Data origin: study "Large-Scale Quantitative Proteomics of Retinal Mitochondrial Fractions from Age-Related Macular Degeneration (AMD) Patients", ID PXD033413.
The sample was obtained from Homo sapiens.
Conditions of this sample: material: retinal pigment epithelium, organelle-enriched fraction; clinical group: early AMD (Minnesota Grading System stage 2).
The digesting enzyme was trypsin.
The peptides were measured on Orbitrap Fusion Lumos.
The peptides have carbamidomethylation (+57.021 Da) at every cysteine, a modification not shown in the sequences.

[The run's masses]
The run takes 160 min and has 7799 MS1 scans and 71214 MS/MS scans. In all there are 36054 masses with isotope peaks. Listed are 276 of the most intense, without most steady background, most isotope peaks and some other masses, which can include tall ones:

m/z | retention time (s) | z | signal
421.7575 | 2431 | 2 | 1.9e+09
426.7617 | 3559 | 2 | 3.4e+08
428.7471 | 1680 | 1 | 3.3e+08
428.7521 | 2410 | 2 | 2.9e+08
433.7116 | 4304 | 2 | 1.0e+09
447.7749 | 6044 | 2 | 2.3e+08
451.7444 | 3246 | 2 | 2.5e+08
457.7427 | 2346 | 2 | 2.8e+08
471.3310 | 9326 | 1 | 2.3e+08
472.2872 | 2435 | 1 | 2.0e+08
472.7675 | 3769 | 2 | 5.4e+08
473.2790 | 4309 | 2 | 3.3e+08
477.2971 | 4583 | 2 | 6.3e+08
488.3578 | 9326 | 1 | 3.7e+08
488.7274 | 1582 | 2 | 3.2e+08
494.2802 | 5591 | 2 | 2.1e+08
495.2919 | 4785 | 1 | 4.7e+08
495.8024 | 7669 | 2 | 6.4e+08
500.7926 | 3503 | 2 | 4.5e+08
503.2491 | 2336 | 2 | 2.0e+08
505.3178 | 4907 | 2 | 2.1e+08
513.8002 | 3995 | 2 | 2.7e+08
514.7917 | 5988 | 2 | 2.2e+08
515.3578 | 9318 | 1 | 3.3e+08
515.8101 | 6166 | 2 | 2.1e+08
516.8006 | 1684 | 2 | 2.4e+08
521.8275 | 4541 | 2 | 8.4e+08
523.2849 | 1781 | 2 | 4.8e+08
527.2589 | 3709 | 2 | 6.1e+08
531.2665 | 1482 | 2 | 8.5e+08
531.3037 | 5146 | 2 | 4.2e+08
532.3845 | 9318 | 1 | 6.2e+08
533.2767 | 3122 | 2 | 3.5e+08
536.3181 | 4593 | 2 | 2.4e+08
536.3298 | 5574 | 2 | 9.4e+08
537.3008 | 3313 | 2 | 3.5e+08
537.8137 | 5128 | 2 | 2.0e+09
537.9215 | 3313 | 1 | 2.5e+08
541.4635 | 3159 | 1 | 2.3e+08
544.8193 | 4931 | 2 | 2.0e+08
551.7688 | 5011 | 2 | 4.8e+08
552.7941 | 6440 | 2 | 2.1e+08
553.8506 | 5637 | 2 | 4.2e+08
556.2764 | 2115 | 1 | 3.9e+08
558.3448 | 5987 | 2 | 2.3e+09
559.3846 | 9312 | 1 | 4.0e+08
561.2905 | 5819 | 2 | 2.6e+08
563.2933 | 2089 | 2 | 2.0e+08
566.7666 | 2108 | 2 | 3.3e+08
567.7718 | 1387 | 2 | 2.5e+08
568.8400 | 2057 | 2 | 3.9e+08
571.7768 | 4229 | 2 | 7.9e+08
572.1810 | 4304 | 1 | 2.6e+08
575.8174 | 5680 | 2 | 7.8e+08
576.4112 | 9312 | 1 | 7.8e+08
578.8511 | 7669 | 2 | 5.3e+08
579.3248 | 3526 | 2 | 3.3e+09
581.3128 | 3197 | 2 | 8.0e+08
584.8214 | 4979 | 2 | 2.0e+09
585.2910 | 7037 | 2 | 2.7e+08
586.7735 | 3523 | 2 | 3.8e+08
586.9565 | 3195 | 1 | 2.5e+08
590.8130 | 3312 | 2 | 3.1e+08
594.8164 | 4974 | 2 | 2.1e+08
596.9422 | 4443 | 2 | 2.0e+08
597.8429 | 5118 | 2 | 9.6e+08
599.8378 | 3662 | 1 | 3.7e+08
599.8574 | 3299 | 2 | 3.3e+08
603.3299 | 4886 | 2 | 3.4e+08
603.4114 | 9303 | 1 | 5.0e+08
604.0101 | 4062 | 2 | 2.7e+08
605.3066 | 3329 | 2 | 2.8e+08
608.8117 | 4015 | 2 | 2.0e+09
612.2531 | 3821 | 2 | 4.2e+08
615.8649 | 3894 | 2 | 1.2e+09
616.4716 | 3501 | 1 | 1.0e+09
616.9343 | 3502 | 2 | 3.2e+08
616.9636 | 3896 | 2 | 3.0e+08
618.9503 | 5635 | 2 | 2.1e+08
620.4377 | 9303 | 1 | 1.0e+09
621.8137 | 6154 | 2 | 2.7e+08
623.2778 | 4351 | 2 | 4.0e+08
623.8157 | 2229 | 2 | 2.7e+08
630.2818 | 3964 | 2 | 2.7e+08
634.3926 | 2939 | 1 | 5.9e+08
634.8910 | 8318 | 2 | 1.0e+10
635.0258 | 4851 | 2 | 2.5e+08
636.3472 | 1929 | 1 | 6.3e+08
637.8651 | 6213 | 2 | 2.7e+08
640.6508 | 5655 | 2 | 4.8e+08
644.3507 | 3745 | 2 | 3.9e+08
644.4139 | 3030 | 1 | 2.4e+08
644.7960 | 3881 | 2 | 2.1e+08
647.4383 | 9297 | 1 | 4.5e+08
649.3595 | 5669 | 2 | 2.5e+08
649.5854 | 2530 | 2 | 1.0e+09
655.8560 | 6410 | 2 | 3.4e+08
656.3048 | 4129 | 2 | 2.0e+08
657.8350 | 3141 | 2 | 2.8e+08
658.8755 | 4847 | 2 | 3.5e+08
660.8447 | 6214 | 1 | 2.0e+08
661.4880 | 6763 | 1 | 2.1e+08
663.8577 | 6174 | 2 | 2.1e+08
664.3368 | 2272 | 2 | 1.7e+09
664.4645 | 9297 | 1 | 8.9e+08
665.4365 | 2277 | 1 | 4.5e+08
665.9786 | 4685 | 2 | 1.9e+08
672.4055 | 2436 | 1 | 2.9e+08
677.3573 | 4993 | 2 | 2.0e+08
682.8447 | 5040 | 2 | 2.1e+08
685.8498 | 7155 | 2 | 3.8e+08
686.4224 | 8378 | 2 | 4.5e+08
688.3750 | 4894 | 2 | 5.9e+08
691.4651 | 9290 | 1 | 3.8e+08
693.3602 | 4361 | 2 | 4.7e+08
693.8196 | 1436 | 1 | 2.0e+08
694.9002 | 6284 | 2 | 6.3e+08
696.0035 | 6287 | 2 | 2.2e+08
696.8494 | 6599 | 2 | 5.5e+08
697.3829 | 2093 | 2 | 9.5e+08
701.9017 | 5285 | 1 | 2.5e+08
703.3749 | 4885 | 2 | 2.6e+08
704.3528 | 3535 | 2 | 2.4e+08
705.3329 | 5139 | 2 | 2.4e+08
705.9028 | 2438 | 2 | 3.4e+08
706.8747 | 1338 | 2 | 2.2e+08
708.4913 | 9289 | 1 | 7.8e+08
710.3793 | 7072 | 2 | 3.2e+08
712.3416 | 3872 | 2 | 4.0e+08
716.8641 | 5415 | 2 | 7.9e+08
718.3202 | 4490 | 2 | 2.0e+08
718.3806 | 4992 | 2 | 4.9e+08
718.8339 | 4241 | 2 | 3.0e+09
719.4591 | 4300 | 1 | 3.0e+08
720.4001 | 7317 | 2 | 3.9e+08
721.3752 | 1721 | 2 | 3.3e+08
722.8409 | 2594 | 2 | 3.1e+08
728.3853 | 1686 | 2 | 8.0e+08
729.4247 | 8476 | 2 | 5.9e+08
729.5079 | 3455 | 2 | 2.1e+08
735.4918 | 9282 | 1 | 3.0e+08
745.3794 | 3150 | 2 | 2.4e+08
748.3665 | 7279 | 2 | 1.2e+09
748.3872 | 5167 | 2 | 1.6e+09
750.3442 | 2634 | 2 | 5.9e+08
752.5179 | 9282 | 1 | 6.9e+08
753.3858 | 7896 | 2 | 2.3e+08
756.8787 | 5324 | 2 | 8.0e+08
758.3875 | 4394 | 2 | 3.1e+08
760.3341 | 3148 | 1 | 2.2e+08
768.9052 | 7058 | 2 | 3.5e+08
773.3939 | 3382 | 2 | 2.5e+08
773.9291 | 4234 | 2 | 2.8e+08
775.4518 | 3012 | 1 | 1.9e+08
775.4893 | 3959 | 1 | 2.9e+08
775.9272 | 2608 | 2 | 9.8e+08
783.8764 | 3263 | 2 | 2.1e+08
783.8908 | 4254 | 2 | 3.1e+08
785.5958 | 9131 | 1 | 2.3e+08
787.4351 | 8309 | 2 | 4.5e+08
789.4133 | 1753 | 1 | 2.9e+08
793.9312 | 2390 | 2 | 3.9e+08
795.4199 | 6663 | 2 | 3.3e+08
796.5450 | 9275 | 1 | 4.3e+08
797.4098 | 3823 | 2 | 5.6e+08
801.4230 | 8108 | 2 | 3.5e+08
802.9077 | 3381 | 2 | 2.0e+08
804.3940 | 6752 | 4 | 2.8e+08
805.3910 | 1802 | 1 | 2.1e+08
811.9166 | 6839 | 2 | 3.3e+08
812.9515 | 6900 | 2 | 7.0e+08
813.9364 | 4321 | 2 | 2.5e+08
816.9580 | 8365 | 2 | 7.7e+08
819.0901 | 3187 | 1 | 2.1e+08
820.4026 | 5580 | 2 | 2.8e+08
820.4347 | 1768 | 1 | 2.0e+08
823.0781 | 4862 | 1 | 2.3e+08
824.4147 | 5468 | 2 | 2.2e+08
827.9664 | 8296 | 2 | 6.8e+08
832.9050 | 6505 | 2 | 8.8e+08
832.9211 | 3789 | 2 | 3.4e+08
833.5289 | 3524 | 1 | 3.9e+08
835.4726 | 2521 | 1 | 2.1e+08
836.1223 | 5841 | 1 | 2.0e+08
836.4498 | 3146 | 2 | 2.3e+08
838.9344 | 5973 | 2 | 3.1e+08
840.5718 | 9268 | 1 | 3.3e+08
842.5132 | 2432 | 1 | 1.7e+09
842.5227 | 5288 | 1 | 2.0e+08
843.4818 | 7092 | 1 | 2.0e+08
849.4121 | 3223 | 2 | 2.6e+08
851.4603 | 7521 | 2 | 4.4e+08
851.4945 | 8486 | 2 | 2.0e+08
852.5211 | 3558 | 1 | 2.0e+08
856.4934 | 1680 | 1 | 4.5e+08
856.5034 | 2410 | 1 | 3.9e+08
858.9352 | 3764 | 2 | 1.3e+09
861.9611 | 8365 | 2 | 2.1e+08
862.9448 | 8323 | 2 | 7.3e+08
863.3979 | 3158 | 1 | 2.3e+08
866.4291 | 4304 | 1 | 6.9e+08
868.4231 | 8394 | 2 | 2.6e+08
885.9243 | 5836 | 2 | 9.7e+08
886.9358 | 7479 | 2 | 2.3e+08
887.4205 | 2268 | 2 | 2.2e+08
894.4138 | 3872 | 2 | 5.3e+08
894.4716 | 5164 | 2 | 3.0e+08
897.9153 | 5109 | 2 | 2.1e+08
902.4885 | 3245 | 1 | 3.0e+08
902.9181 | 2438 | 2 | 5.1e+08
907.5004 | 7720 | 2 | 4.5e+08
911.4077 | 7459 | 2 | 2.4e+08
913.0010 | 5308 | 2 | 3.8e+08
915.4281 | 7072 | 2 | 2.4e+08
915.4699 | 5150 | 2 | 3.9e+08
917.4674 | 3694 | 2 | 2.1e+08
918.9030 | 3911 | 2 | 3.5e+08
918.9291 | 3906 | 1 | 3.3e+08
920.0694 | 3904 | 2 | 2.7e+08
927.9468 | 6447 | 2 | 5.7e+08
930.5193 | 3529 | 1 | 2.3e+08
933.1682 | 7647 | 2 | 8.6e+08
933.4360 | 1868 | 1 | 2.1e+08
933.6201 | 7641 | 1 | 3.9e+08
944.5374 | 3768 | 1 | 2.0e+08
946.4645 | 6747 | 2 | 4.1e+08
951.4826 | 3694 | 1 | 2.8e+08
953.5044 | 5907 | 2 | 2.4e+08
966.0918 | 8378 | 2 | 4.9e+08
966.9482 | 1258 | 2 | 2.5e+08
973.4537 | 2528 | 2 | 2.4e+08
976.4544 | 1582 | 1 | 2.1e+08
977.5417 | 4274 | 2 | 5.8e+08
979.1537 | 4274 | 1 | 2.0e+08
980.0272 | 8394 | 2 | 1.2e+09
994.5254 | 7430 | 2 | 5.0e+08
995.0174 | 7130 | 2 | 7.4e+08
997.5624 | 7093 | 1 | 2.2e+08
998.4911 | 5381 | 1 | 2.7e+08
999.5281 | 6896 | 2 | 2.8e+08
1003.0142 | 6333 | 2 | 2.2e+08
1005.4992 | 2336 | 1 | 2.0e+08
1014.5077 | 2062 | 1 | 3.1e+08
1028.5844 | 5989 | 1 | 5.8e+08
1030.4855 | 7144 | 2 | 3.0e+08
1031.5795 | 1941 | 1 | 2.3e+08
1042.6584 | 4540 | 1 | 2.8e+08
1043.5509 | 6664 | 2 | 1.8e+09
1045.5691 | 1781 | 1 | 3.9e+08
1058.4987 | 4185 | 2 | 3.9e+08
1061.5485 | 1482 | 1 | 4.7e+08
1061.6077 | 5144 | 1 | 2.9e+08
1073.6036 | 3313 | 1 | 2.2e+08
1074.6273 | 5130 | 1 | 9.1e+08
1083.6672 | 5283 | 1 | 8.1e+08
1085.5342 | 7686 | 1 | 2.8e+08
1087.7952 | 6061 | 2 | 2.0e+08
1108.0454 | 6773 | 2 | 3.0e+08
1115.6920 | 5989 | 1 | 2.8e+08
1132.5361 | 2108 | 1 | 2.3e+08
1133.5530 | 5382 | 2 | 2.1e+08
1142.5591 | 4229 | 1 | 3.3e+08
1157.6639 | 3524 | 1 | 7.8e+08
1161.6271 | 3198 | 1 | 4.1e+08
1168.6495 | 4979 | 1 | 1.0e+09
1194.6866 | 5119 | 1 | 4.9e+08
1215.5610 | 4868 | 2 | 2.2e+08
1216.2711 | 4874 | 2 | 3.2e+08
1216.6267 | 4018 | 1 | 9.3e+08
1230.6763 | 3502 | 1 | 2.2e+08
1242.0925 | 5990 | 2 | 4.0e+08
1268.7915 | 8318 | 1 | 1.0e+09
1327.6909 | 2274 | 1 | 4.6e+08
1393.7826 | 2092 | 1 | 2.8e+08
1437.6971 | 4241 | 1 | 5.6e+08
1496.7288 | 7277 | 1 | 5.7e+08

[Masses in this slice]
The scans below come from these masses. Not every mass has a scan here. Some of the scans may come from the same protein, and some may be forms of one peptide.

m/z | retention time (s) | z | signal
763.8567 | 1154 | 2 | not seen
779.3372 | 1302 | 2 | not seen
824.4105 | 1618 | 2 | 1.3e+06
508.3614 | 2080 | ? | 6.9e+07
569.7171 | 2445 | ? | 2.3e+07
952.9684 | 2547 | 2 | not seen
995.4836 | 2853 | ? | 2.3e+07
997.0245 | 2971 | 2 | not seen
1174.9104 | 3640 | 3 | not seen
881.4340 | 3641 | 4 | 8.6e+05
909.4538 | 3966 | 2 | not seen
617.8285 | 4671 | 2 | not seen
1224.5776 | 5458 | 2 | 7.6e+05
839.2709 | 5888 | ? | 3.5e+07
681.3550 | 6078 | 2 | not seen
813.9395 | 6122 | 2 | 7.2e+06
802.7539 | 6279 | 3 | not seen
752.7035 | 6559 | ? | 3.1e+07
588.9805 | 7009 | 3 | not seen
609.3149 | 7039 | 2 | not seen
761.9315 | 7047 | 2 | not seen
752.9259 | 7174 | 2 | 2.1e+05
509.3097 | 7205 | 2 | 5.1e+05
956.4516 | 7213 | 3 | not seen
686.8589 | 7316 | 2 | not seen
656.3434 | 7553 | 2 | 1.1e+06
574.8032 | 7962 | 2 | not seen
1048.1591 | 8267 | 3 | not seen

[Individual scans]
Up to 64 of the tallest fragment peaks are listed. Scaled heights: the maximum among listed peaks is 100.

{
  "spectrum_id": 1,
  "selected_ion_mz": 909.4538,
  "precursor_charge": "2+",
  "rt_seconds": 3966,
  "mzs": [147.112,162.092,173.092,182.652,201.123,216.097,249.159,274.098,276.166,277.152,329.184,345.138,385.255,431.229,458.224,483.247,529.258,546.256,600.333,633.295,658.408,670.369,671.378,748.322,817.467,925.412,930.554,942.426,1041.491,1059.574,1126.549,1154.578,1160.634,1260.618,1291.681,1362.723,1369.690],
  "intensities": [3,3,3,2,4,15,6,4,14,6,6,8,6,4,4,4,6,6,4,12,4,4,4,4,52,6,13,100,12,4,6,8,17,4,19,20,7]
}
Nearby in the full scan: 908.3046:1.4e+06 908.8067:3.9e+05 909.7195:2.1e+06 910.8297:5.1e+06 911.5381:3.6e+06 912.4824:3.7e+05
Peak labels: 276.17 -> y2+, 633.30 -> y5+, 748.32 -> y6+, 942.43 -> y8+, 1041.49 -> y9+, 1154.58 -> y10+, 277.15 -> b2+, 925.41 -> y8-NH3+, 431.23 -> b4-H2O+, 249.16 -> a2+, 173.09 -> internal TA, 216.10 -> internal SQ, 329.18 -> internal SQL, 345.14 -> internal QDT
Plausible peptides:
#1 YLTASQLVPPDNQDTR 0.99

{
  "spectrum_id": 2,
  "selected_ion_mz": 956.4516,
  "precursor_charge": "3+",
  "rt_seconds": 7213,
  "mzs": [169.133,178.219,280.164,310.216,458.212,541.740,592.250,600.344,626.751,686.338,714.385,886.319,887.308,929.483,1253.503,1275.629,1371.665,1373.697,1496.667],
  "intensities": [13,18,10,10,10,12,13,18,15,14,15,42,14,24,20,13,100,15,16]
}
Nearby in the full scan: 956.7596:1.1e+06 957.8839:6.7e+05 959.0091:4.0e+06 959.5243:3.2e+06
Peak labels: 600.34 -> y6+, 714.39 -> y7+, 929.48 -> y9+, 1371.67 -> y13+, 686.34 -> y13++, 886.32 -> b7+, 592.25 -> b10++, 1496.67 -> b13+, 1253.50 -> b11-NH3+, 626.75 -> b11-H2O++
Plausible peptides:
#1 CQ[-17.0265]THQTM[+15.9949]PVTSILPMDVSQNPLASGR 0.20
#2 CQTHQ[-17.0265]TM[+15.9949]PVTSILPMDVSQNPLASGR 0.20

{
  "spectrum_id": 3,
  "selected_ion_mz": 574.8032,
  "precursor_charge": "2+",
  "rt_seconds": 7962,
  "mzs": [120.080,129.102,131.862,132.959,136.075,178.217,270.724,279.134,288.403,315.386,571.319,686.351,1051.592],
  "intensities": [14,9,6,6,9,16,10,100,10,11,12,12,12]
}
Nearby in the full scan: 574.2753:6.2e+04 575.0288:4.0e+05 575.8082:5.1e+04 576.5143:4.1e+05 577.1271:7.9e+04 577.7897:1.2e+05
Peak labels: 279.13 -> y2+, 686.35 -> b6+, 136.08 -> Imm-Y
Plausible peptides:
#1 IEVVNMLAPY 0.60

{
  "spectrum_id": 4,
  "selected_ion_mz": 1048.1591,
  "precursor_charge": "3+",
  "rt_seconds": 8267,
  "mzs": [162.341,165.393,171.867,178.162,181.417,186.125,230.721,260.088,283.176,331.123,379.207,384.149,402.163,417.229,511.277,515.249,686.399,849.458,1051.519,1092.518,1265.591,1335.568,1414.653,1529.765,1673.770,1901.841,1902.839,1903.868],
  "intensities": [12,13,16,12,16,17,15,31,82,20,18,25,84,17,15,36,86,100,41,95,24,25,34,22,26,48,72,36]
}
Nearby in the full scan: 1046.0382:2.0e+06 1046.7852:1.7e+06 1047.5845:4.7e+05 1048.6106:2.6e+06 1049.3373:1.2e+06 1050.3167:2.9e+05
Peak labels: 379.21 -> y3+, 686.40 -> y6+, 849.46 -> y7+, 1051.52 -> y9+, 1414.65 -> y12+, 1673.77 -> y14+, 1901.84 -> y16+, 1092.52 -> y19++, 260.09 -> b3+, 331.12 -> b4+, 402.16 -> b5+, 515.25 -> b6+, 384.15 -> b5-H2O+, 186.13 -> internal GK, 283.18 -> internal PGK, 1902.84 -> y16+ 13C
Plausible peptides:
#1 SGDAAIVDMVPGKPMCVESFSDYPPLGRF 0.90

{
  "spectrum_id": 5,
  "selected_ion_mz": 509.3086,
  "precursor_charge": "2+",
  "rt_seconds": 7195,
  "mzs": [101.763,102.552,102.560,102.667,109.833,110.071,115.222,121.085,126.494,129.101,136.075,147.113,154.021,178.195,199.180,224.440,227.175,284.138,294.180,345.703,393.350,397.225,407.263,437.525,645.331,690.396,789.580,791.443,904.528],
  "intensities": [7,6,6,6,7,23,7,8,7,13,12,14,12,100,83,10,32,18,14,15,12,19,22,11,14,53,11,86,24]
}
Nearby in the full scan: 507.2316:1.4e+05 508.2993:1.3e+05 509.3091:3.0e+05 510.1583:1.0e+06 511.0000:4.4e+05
Peak labels: 147.11 -> y1+, 294.18 -> y2+, 407.26 -> y3+, 690.40 -> y5+, 345.70 -> y5++, 791.44 -> y6+, 904.53 -> y7+, 227.18 -> b2+, 129.10 -> y1-H2O+, 199.18 -> a2+, 284.14 -> internal PW, 397.23 -> internal PWL
Plausible peptides:
#1 ILTPWLFK 0.99

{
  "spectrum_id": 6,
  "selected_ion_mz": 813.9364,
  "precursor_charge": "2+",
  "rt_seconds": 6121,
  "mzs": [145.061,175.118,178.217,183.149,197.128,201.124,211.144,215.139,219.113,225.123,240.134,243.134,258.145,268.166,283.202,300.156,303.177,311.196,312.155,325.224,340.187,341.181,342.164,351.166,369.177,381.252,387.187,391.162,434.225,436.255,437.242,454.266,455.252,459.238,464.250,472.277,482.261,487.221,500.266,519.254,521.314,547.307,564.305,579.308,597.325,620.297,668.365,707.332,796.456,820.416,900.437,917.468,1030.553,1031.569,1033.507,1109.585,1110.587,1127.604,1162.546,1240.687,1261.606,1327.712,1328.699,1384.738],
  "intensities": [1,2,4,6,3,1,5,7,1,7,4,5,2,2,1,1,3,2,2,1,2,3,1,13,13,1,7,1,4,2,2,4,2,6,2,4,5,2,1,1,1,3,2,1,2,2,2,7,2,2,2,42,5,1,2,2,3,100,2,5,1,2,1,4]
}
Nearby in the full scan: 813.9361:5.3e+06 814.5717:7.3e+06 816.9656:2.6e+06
Peak labels: 175.12 -> y1+, 303.18 -> y2+, 519.25 -> y4+, 620.30 -> y5+, 707.33 -> y6+, 820.42 -> y7+, 917.47 -> y8+, 459.24 -> y8++, 1030.55 -> y9+, 1127.60 -> y10+, 564.31 -> y10++, 1240.69 -> y11+, 1327.71 -> y12+, 1384.74 -> y13+, 243.13 -> b2+, 300.16 -> b3+, 387.19 -> b4+, 500.27 -> b5+, 597.33 -> b6+, 900.44 -> y8-NH3+, 1109.59 -> y10-H2O+, 1110.59 -> y10-NH3+, 225.12 -> b2-H2O+, 369.18 -> b4-H2O+, 482.26 -> b5-H2O+, 579.31 -> b6-H2O+, 215.14 -> a2+, 472.28 -> a5+, 145.06 -> internal GS, 183.15 -> internal LP-CO, 201.12 -> internal SL, 211.14 -> internal LP, 240.13 -> internal LGS-H2O, 258.15 -> internal LGS
Plausible peptides:
#1 ELGSLPLPLSTSEQR 0.99

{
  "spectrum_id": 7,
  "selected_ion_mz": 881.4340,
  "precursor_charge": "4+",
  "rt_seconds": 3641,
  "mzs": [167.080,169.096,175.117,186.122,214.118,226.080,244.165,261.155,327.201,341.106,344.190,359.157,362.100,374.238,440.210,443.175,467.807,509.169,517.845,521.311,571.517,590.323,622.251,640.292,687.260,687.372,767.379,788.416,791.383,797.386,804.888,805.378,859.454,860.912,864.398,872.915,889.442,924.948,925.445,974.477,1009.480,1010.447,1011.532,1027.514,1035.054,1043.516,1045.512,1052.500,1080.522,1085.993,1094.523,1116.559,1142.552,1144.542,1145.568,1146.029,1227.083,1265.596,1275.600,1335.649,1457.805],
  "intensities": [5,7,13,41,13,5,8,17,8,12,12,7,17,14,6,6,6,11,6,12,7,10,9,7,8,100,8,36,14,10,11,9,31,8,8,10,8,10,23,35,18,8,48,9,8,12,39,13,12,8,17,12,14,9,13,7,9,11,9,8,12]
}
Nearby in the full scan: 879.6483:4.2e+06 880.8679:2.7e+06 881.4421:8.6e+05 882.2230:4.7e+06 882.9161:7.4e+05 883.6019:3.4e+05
Peak labels: 175.12 -> y1+, 590.32 -> y6+, 687.37 -> y7+, 344.19 -> y7++, 788.42 -> y8+, 859.45 -> y9+, 974.48 -> y10+, 1045.51 -> y11+, 1116.56 -> y12+, 214.12 -> b2+, 327.20 -> b3+, 1142.55 -> b11+, 860.91 -> b17++, 889.44 -> b18++, 924.95 -> b19++, 1052.50 -> b22++, 1027.51 -> y11-H2O+, 640.29 -> b13-NH3++, 1043.52 -> b22-H2O++, 1094.52 -> b23-NH3++, 1144.54 -> b24-H2O++, 186.12 -> a2+, 169.10 -> internal PA
Plausible peptides:
#1 NVLSDSRPAMAPGSSHLGAPASTTTAADATPSGSLAR 0.90

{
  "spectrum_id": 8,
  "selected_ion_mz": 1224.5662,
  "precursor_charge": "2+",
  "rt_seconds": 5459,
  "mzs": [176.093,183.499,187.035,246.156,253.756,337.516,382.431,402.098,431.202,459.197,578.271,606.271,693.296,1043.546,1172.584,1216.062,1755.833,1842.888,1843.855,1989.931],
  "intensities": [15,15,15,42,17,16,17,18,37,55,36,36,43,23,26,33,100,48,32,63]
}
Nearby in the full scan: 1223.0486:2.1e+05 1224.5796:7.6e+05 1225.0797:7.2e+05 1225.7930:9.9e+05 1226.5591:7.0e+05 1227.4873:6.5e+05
Peak labels: 246.16 -> y2+, 1043.55 -> y10+, 1172.58 -> y11+, 1755.83 -> y16+, 1989.93 -> y18+, 459.20 -> b4+, 606.27 -> b5+, 693.30 -> b6+, 431.20 -> a4+, 578.27 -> a5+, 1216.06 -> p-NH3++
Plausible peptides:
#1 ASYHFSPEELDENTSPLLGDAR 0.90

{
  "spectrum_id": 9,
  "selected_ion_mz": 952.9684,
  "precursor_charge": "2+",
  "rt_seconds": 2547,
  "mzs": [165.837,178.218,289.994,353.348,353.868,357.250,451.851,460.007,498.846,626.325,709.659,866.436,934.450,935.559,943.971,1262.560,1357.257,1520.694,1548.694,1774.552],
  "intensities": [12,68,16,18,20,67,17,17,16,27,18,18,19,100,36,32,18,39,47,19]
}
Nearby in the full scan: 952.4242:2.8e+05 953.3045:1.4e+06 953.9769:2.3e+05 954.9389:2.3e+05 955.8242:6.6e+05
Peak labels: no ion series assigned
Plausible peptides: none found

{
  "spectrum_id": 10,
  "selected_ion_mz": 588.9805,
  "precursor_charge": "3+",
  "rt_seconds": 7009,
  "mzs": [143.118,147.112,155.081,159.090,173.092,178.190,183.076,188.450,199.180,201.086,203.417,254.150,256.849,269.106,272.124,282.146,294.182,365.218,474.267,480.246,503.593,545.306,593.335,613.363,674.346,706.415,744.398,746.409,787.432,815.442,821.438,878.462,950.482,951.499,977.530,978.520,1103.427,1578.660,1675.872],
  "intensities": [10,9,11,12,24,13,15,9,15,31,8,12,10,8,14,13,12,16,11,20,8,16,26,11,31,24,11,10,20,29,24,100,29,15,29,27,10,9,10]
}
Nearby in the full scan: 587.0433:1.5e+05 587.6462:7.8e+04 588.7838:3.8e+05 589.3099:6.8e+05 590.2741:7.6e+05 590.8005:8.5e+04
Peak labels: 474.27 -> y4+, 545.31 -> y5+, 674.35 -> y6+, 787.43 -> y7+, 950.48 -> y8+, 613.36 -> b5+, 744.40 -> b6+, 815.44 -> b7+, 978.52 -> b8+
Plausible peptides:
#1 RTELLMAYLEADALR 0.99
Probable co-eluting peptide: EAVGDLLDAFK, 2+, precursor 589.31. Ions: 147.11 -> y1+, 201.09 -> b2+, 294.18 -> y2+, 365.22 -> y3+, 480.25 -> y4+, 706.42 -> y6+, 821.44 -> y7+, 878.46 -> y8+, 977.53 -> y9+

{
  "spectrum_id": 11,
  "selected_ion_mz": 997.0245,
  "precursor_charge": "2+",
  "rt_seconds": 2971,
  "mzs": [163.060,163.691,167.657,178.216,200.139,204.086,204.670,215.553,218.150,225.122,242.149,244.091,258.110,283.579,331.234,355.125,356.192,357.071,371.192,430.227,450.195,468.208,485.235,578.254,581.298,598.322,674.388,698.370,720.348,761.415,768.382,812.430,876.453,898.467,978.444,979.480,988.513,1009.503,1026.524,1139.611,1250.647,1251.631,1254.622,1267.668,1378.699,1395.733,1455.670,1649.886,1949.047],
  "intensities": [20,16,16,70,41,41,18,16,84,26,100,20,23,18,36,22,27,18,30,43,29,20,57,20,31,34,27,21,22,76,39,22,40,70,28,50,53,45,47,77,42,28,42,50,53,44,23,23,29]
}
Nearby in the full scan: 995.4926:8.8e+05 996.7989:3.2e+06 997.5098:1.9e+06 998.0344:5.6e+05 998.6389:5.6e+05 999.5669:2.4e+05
Peak labels: 218.15 -> y2+, 331.23 -> y3+, 674.39 -> y6+, 761.42 -> y7+, 898.47 -> y8+, 1026.52 -> y9+, 1139.61 -> y10+, 1267.67 -> y11+, 1395.73 -> y12+, 698.37 -> y12++, 876.45 -> y15++, 242.15 -> b2+, 371.19 -> b3+, 485.24 -> b4+, 598.32 -> b5+, 200.14 -> y2-H2O+, 1009.50 -> y9-NH3+, 1250.65 -> y11-NH3+, 1378.70 -> y12-NH3+, 225.12 -> b2-NH3+, 468.21 -> b4-NH3+, 581.30 -> b5-NH3+, 988.51 -> p-NH3++, 244.09 -> internal EN, 258.11 -> internal QE, 356.19 -> internal NLQ
Plausible peptides:
#1 LQENLQQLQHSTNQLAK 0.99

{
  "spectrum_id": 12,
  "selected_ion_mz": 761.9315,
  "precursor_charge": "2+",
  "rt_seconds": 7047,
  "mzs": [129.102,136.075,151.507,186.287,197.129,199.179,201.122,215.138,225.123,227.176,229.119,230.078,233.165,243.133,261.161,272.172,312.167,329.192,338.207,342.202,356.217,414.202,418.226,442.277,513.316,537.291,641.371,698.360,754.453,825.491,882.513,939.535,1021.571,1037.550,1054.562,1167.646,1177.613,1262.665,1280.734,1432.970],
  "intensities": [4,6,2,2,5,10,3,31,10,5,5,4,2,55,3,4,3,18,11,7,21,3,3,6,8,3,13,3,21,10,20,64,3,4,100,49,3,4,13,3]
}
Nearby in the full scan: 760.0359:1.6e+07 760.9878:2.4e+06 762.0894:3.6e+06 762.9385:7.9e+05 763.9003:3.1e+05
Peak labels: 272.17 -> y2+, 329.19 -> y3+, 442.28 -> y4+, 513.32 -> y5+, 641.37 -> y6+, 754.45 -> y7+, 825.49 -> y8+, 882.51 -> y9+, 939.54 -> y10+, 1054.56 -> y11+, 1167.65 -> y12+, 1280.73 -> y13+, 243.13 -> b2+, 356.22 -> b3+, 312.17 -> y3-NH3+, 225.12 -> b2-H2O+, 338.21 -> b3-H2O+, 215.14 -> a2+, 199.18 -> internal LL-CO, 201.12 -> internal LD-CO, 227.18 -> internal LL, 229.12 -> internal LD, 230.08 -> internal DGG, 342.20 -> internal LLD
Plausible peptides:
#1 ELLLDGGALQALGPR 0.99

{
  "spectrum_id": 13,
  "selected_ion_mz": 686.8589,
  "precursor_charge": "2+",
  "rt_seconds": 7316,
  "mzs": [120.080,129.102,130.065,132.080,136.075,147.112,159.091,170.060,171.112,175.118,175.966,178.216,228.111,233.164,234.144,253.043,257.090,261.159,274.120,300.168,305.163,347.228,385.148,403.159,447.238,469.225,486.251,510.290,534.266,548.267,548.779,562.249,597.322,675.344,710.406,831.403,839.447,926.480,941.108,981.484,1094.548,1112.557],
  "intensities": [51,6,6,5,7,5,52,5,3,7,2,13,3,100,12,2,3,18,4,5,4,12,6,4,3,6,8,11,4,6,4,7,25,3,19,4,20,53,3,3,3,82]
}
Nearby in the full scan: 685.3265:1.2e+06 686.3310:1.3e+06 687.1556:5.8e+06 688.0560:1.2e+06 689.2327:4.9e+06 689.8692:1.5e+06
Peak labels: 147.11 -> y1+, 234.14 -> y2+, 347.23 -> y3+, 510.29 -> y4+, 597.32 -> y5+, 710.41 -> y6+, 839.45 -> y7+, 926.48 -> y8+, 1112.56 -> y9+, 261.16 -> b2+, 447.24 -> b3+, 534.27 -> b4+, 129.10 -> y1-H2O+, 1094.55 -> y9-H2O+, 548.27 -> y9-NH3++, 233.16 -> a2+, 274.12 -> internal WS, 300.17 -> internal IW, 385.15 -> internal WSE-H2O, 403.16 -> internal WSE, 120.08 -> Imm-F, 136.08 -> Imm-Y, 159.09 -> Imm-W
Plausible peptides:
#1 FIWSEISYLSK 0.99

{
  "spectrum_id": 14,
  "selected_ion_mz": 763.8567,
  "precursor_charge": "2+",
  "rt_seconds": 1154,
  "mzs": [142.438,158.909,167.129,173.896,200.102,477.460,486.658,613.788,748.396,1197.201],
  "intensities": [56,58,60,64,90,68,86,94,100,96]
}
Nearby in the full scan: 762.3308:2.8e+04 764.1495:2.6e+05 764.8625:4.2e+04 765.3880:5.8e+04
Peak labels: 748.40 -> y7+, 613.79 -> y11++, 200.10 -> b2+
Plausible peptides:
#1 AQTPHEDGGPQPHR 0.60

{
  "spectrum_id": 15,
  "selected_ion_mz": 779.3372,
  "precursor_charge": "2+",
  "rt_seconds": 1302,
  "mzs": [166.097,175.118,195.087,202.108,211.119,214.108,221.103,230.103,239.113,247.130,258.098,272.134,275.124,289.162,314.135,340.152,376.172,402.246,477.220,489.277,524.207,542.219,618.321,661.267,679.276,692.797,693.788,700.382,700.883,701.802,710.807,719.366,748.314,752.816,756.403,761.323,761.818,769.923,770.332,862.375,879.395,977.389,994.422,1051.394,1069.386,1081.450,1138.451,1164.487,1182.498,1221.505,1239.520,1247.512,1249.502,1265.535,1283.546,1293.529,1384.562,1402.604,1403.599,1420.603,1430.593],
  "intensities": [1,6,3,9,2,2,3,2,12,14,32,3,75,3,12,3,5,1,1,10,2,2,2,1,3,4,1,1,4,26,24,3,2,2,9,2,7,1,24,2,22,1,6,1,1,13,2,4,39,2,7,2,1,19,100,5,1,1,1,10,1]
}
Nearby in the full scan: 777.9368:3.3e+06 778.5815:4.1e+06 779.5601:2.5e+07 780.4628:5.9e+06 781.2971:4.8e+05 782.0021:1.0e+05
Peak labels: 175.12 -> y1+, 289.16 -> y2+, 402.25 -> y3+, 489.28 -> y4+, 618.32 -> y5+, 719.37 -> y6+, 879.40 -> y7+, 994.42 -> y8+, 1081.45 -> y9+, 1182.50 -> y10+, 1283.55 -> y11+, 1420.60 -> y12+, 710.81 -> y12++, 275.12 -> b2+, 376.17 -> b3+, 477.22 -> b4+, 679.28 -> b6+, 1069.39 -> b9+, 272.13 -> y2-NH3+, 862.38 -> y7-NH3+, 977.39 -> y8-NH3+, 1164.49 -> y10-H2O+, 1265.54 -> y11-H2O+, 1402.60 -> y12-H2O+, 1403.60 -> y12-NH3+, 701.80 -> y12-H2O++, 661.27 -> b6-H2O+, 1051.39 -> b9-H2O+, 247.13 -> a2+, 770.33 -> p-H2O++, 211.12 -> internal HT-CO, 221.10 -> internal HT-H2O, 239.11 -> internal HT
Plausible peptides:
#1 HHTTSDCTESLNR 0.99

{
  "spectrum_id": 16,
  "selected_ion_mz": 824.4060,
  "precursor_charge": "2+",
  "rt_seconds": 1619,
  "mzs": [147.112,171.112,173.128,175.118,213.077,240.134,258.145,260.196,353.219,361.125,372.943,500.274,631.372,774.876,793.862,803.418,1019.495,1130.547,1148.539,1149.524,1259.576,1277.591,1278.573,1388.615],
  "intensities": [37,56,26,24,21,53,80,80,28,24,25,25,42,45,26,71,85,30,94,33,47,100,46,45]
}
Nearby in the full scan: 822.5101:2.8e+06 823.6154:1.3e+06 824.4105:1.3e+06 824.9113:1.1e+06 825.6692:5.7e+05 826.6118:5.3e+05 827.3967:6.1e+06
Peak labels: 147.11 -> y1+, 260.20 -> y2+, 631.37 -> y5+, 803.42 -> y7+, 1019.50 -> y9+, 1148.54 -> y10+, 1277.59 -> y11+, 774.88 -> y14++, 171.11 -> b2+, 258.15 -> b3+, 500.27 -> b5+, 1388.62 -> b13+, 1130.55 -> y10-H2O+, 1259.58 -> y11-H2O+, 240.13 -> b3-H2O+, 353.22 -> b4-H2O+
Plausible peptides:
#1 VASLEESEGN[+0.9840]KQDLK 0.95

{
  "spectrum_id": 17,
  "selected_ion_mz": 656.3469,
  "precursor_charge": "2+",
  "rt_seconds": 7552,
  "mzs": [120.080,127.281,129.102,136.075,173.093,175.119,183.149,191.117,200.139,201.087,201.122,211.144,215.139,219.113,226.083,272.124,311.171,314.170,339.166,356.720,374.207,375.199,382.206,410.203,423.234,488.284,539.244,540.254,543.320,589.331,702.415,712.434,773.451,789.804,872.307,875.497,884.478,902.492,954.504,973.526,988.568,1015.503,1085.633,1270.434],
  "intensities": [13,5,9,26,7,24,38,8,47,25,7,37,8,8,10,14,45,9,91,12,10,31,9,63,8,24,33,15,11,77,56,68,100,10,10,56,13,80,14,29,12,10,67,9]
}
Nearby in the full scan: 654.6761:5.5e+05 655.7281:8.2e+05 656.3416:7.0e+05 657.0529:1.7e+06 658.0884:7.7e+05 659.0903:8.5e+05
Peak labels: 175.12 -> y1+, 375.20 -> y3+, 488.28 -> y4+, 589.33 -> y5+, 702.42 -> y6+, 773.45 -> y7+, 902.49 -> y8+, 973.53 -> y9+, 226.08 -> b2+, 339.17 -> b3+, 410.20 -> b4+, 539.24 -> b5+, 884.48 -> y8-H2O+, 311.17 -> a3+, 382.21 -> a4+, 173.09 -> internal AE-CO, 201.09 -> internal AE, 215.14 -> internal IT, 272.12 -> internal AEA, 314.17 -> internal LAE
Plausible peptides:
#1 [-17.0265]-QNLAEAITLAER 0.99

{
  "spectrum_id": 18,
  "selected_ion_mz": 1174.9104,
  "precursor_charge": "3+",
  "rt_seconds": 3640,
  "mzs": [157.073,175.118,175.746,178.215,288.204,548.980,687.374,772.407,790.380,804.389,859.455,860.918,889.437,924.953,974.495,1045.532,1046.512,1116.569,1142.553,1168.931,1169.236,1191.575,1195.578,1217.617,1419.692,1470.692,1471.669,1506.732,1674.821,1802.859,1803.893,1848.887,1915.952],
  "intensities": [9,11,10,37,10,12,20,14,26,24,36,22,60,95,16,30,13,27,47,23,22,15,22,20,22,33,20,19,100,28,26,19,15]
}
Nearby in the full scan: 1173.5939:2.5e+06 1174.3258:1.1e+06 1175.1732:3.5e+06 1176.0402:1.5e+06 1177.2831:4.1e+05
The same neutral mass as scan 7, in a different charge state and at about the same time. Shared peaks include that scan's b18++, b19++, y1+, y7+, y9+, y10+, y11+ and y12+.
Peak labels: 175.12 -> y1+, 687.37 -> y7+, 859.46 -> y9+, 974.50 -> y10+, 1045.53 -> y11+, 1116.57 -> y12+, 1217.62 -> y13+, 1419.69 -> y15+, 1506.73 -> y16+, 1674.82 -> y18+, 1802.86 -> y20+, 1915.95 -> y21+, 772.41 -> b7+, 1142.55 -> b11+, 1470.69 -> b15+, 804.39 -> b16++, 860.92 -> b17++, 889.44 -> b18++, 1848.89 -> b19+, 924.95 -> b19++, 1195.58 -> b25-NH3++, 1168.93 -> p-H2O+++, 1169.24 -> p-NH3+++
Plausible peptides:
#1 NVLSDSRPAMAPGSSHLGAPASTTTAADATPSGSLAR 0.90

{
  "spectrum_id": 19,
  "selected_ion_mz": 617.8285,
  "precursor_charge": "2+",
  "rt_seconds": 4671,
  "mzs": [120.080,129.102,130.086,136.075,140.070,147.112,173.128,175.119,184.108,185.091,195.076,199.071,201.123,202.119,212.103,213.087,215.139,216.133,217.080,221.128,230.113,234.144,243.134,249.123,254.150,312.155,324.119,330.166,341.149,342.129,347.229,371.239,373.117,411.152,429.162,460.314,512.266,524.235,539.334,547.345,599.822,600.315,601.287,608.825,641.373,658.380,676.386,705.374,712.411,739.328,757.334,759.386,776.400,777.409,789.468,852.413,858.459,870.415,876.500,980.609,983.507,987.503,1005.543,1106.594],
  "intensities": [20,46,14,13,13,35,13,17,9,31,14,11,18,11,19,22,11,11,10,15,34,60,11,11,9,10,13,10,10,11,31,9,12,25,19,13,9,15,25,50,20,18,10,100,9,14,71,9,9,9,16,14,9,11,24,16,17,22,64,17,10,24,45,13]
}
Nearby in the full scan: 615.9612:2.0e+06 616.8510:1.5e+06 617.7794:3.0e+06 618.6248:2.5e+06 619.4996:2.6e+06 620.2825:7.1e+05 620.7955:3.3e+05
Peak labels: 147.11 -> y1+, 234.14 -> y2+, 347.23 -> y3+, 460.31 -> y4+, 547.35 -> y5+, 676.39 -> y6+, 789.47 -> y7+, 876.50 -> y8+, 1005.54 -> y9+, 1106.59 -> y10+, 230.11 -> b2+, 129.10 -> y1-H2O+, 130.09 -> y1-NH3+, 216.13 -> y2-H2O+, 658.38 -> y6-H2O+, 212.10 -> b2-H2O+, 213.09 -> b2-NH3+, 341.15 -> b3-H2O+, 342.13 -> b3-NH3+, 429.16 -> b4-NH3+, 757.33 -> b7-H2O+, 870.42 -> b8-H2O+, 983.51 -> b9-H2O+, 202.12 -> a2+, 608.83 -> p-H2O++, 173.13 -> internal SL-CO, 199.07 -> internal ES-H2O, 201.12 -> internal SL, 215.14 -> internal LE-CO, 217.08 -> internal ES, 243.13 -> internal LE, 312.16 -> internal ESL-H2O, 330.17 -> internal ESL
Plausible peptides:
#1 QTESLESLLSK 0.99

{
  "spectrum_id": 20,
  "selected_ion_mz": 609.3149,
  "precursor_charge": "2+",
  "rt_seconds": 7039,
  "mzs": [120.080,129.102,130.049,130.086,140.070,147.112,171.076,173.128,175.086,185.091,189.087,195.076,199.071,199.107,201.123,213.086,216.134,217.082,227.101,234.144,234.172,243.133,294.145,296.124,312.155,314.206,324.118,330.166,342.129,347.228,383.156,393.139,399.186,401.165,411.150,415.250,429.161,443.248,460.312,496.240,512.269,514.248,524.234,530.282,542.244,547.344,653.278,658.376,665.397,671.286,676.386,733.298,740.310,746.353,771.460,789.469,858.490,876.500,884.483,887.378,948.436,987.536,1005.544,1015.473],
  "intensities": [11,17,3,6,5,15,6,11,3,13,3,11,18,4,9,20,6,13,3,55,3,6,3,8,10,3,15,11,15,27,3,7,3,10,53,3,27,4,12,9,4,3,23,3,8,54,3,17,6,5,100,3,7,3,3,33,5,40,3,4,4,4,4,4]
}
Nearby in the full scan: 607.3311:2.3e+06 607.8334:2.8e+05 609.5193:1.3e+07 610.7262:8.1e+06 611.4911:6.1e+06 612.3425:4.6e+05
Relative to scan 19, this peptide measures about 17.03 Da lighter. The peaks in common include that scan's y2+, y3+, y4+, y5+, y6+, y7+, y8+ and y9+. Shifted by that mass: that scan's b2+ to 213.09.
Peak labels: 147.11 -> y1+, 234.14 -> y2+, 347.23 -> y3+, 460.31 -> y4+, 547.34 -> y5+, 676.39 -> y6+, 789.47 -> y7+, 876.50 -> y8+, 1005.54 -> y9+, 213.09 -> b2+, 342.13 -> b3+, 429.16 -> b4+, 542.24 -> b5+, 671.29 -> b6+, 129.10 -> y1-H2O+, 130.09 -> y1-NH3+, 216.13 -> y2-H2O+, 658.38 -> y6-H2O+, 771.46 -> y7-H2O+, 858.49 -> y8-H2O+, 987.54 -> y9-H2O+, 195.08 -> b2-H2O+, 324.12 -> b3-H2O+, 411.15 -> b4-H2O+, 524.23 -> b5-H2O+, 653.28 -> b6-H2O+, 740.31 -> b7-H2O+, 185.09 -> a2+, 401.17 -> a4+, 514.25 -> a5+, 173.13 -> internal SL-CO, 189.09 -> internal ES-CO, 199.07 -> internal ES-H2O, 201.12 -> internal SL, 217.08 -> internal ES, 243.13 -> internal LE, 312.16 -> internal ESL-H2O, 314.21 -> internal SLL, 330.17 -> internal ESL, 443.25 -> internal LESL
Plausible peptides:
#1 [-17.0265]-QTESLESLLSK 0.99

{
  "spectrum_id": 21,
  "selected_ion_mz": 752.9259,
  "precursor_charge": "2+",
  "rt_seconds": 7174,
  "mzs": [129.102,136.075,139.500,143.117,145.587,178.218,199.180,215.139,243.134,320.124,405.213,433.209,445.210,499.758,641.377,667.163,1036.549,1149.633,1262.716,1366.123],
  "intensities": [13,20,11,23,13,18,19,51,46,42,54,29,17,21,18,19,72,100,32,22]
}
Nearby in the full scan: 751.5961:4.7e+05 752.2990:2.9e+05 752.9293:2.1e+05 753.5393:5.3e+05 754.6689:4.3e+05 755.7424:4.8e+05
Peak labels: 641.38 -> y6+, 1036.55 -> y11+, 1149.63 -> y12+, 1262.72 -> y13+, 243.13 -> b2+, 215.14 -> a2+
Plausible peptides:
#1 ELLLD[-18.0106]GGALQALGPR 0.35

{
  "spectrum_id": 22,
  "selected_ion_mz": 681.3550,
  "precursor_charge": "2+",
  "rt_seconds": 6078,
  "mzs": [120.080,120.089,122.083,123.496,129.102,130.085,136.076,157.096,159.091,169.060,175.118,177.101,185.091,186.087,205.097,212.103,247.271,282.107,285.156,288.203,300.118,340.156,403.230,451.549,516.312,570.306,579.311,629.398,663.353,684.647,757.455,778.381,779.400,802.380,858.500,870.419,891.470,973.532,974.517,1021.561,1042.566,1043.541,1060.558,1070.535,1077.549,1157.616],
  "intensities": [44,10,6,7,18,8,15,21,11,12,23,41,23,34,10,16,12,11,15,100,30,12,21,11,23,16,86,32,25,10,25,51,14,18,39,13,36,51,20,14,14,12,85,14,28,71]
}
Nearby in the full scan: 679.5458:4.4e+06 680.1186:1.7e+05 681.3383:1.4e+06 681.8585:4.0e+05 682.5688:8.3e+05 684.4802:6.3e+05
Peak labels: 175.12 -> y1+, 288.20 -> y2+, 403.23 -> y3+, 516.31 -> y4+, 629.40 -> y5+, 757.46 -> y6+, 858.50 -> y7+, 973.53 -> y8+, 1060.56 -> y9+, 1157.62 -> y10+, 579.31 -> y10++, 205.10 -> b2+, 1043.54 -> y9-NH3+, 570.31 -> y10-H2O++, 177.10 -> a2+, 157.10 -> internal PS-CO, 185.09 -> internal PS, 282.11 -> internal PSD-H2O, 300.12 -> internal PSD, 120.08 -> Imm-F
Plausible peptides:
#1 GFPSDTQLLDLR 0.99

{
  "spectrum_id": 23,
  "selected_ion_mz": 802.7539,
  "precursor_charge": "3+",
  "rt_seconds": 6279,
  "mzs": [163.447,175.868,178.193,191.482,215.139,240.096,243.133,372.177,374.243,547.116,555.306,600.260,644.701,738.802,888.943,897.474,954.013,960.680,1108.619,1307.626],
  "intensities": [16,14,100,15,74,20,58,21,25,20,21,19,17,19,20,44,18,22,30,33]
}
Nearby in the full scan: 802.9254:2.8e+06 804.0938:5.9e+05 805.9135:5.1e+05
Peak labels: 374.24 -> y3+, 1108.62 -> y9+, 897.47 -> y15++, 954.01 -> y16++, 243.13 -> b2+, 372.18 -> b3+, 888.94 -> y15-NH3++, 215.14 -> a2+
Plausible peptides:
#1 LEEQLNDLTELHQNEILNLK 0.90

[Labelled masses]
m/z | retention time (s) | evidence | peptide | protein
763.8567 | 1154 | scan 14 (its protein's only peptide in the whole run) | AQTPHEDGGPQPHR (uncertain) | TRIM56, if the peptide is right (rests on one peptide)
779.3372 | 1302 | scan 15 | HHTTSDCTESLNR | RRH
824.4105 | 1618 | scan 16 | VASLEESEGN[+0.9840]KQDLK | CKAP4
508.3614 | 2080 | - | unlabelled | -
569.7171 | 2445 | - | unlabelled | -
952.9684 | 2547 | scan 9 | unlabelled | -
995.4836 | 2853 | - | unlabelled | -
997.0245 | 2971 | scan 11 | LQENLQQLQHSTNQLAK | STX12
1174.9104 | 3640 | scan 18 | NVLSDSRPAMAPGSSHLGAPASTTTAADATPSGSLAR | CORO1B
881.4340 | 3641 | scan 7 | NVLSDSRPAMAPGSSHLGAPASTTTAADATPSGSLAR | CORO1B
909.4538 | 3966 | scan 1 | YLTASQLVPPDNQDTR | PI4KA
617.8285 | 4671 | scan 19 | QTESLESLLSK | CKAP4
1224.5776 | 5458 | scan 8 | ASYHFSPEELDENTSPLLGDAR | TACC1
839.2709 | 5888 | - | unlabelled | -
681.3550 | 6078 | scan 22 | GFPSDTQLLDLR | CHADL
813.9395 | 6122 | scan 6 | ELGSLPLPLSTSEQR | STX12
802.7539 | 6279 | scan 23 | LEEQLNDLTELHQNEILNLK | TMCC1
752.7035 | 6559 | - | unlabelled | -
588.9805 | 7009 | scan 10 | RTELLMAYLEADALR | MIGA1
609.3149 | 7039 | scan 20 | [-17.0265]-QTESLESLLSK | CKAP4
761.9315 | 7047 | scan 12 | ELLLDGGALQALGPR | CHADL
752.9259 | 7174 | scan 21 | ELLLD[-18.0106]GGALQALGPR (only a guess) | CHADL, if the peptide is right
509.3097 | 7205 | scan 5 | ILTPWLFK | RALGAPA1
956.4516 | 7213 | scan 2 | CQ[-17.0265]THQTM[+15.9949]PVTSILPMDVSQNPLASGR (only a guess) | RRH, if the peptide is right
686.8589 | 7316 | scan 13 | FIWSEISYLSK | MAN2A1
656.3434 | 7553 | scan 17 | [-17.0265]-QNLAEAITLAER | GOLGA5
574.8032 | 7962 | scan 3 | IEVVNMLAPY (uncertain) | ERLIN1, if the peptide is right
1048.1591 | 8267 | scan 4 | SGDAAIVDMVPGKPMCVESFSDYPPLGRF | EEF1A1 (or a close relative)

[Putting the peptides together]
- Scans 6 and 11: 2 peptides of Syntaxin-12 (STX12, Q86Y82). These scans cover residues 59-75 and 83-97 of its 276 residues.
- Scans 12 and 22: 2 peptides of Chondroadherin-like protein (CHADL, Q6NUI6). These scans cover residues 258-272 and 422-433 of its 762 residues. Scan 21 may belong here too.
- Scans 16, 19 and 20: 2 peptides of Cytoskeleton-associated protein 4 (CKAP4, Q07065). These scans cover residues 273-287 and 430-440 of its 602 residues.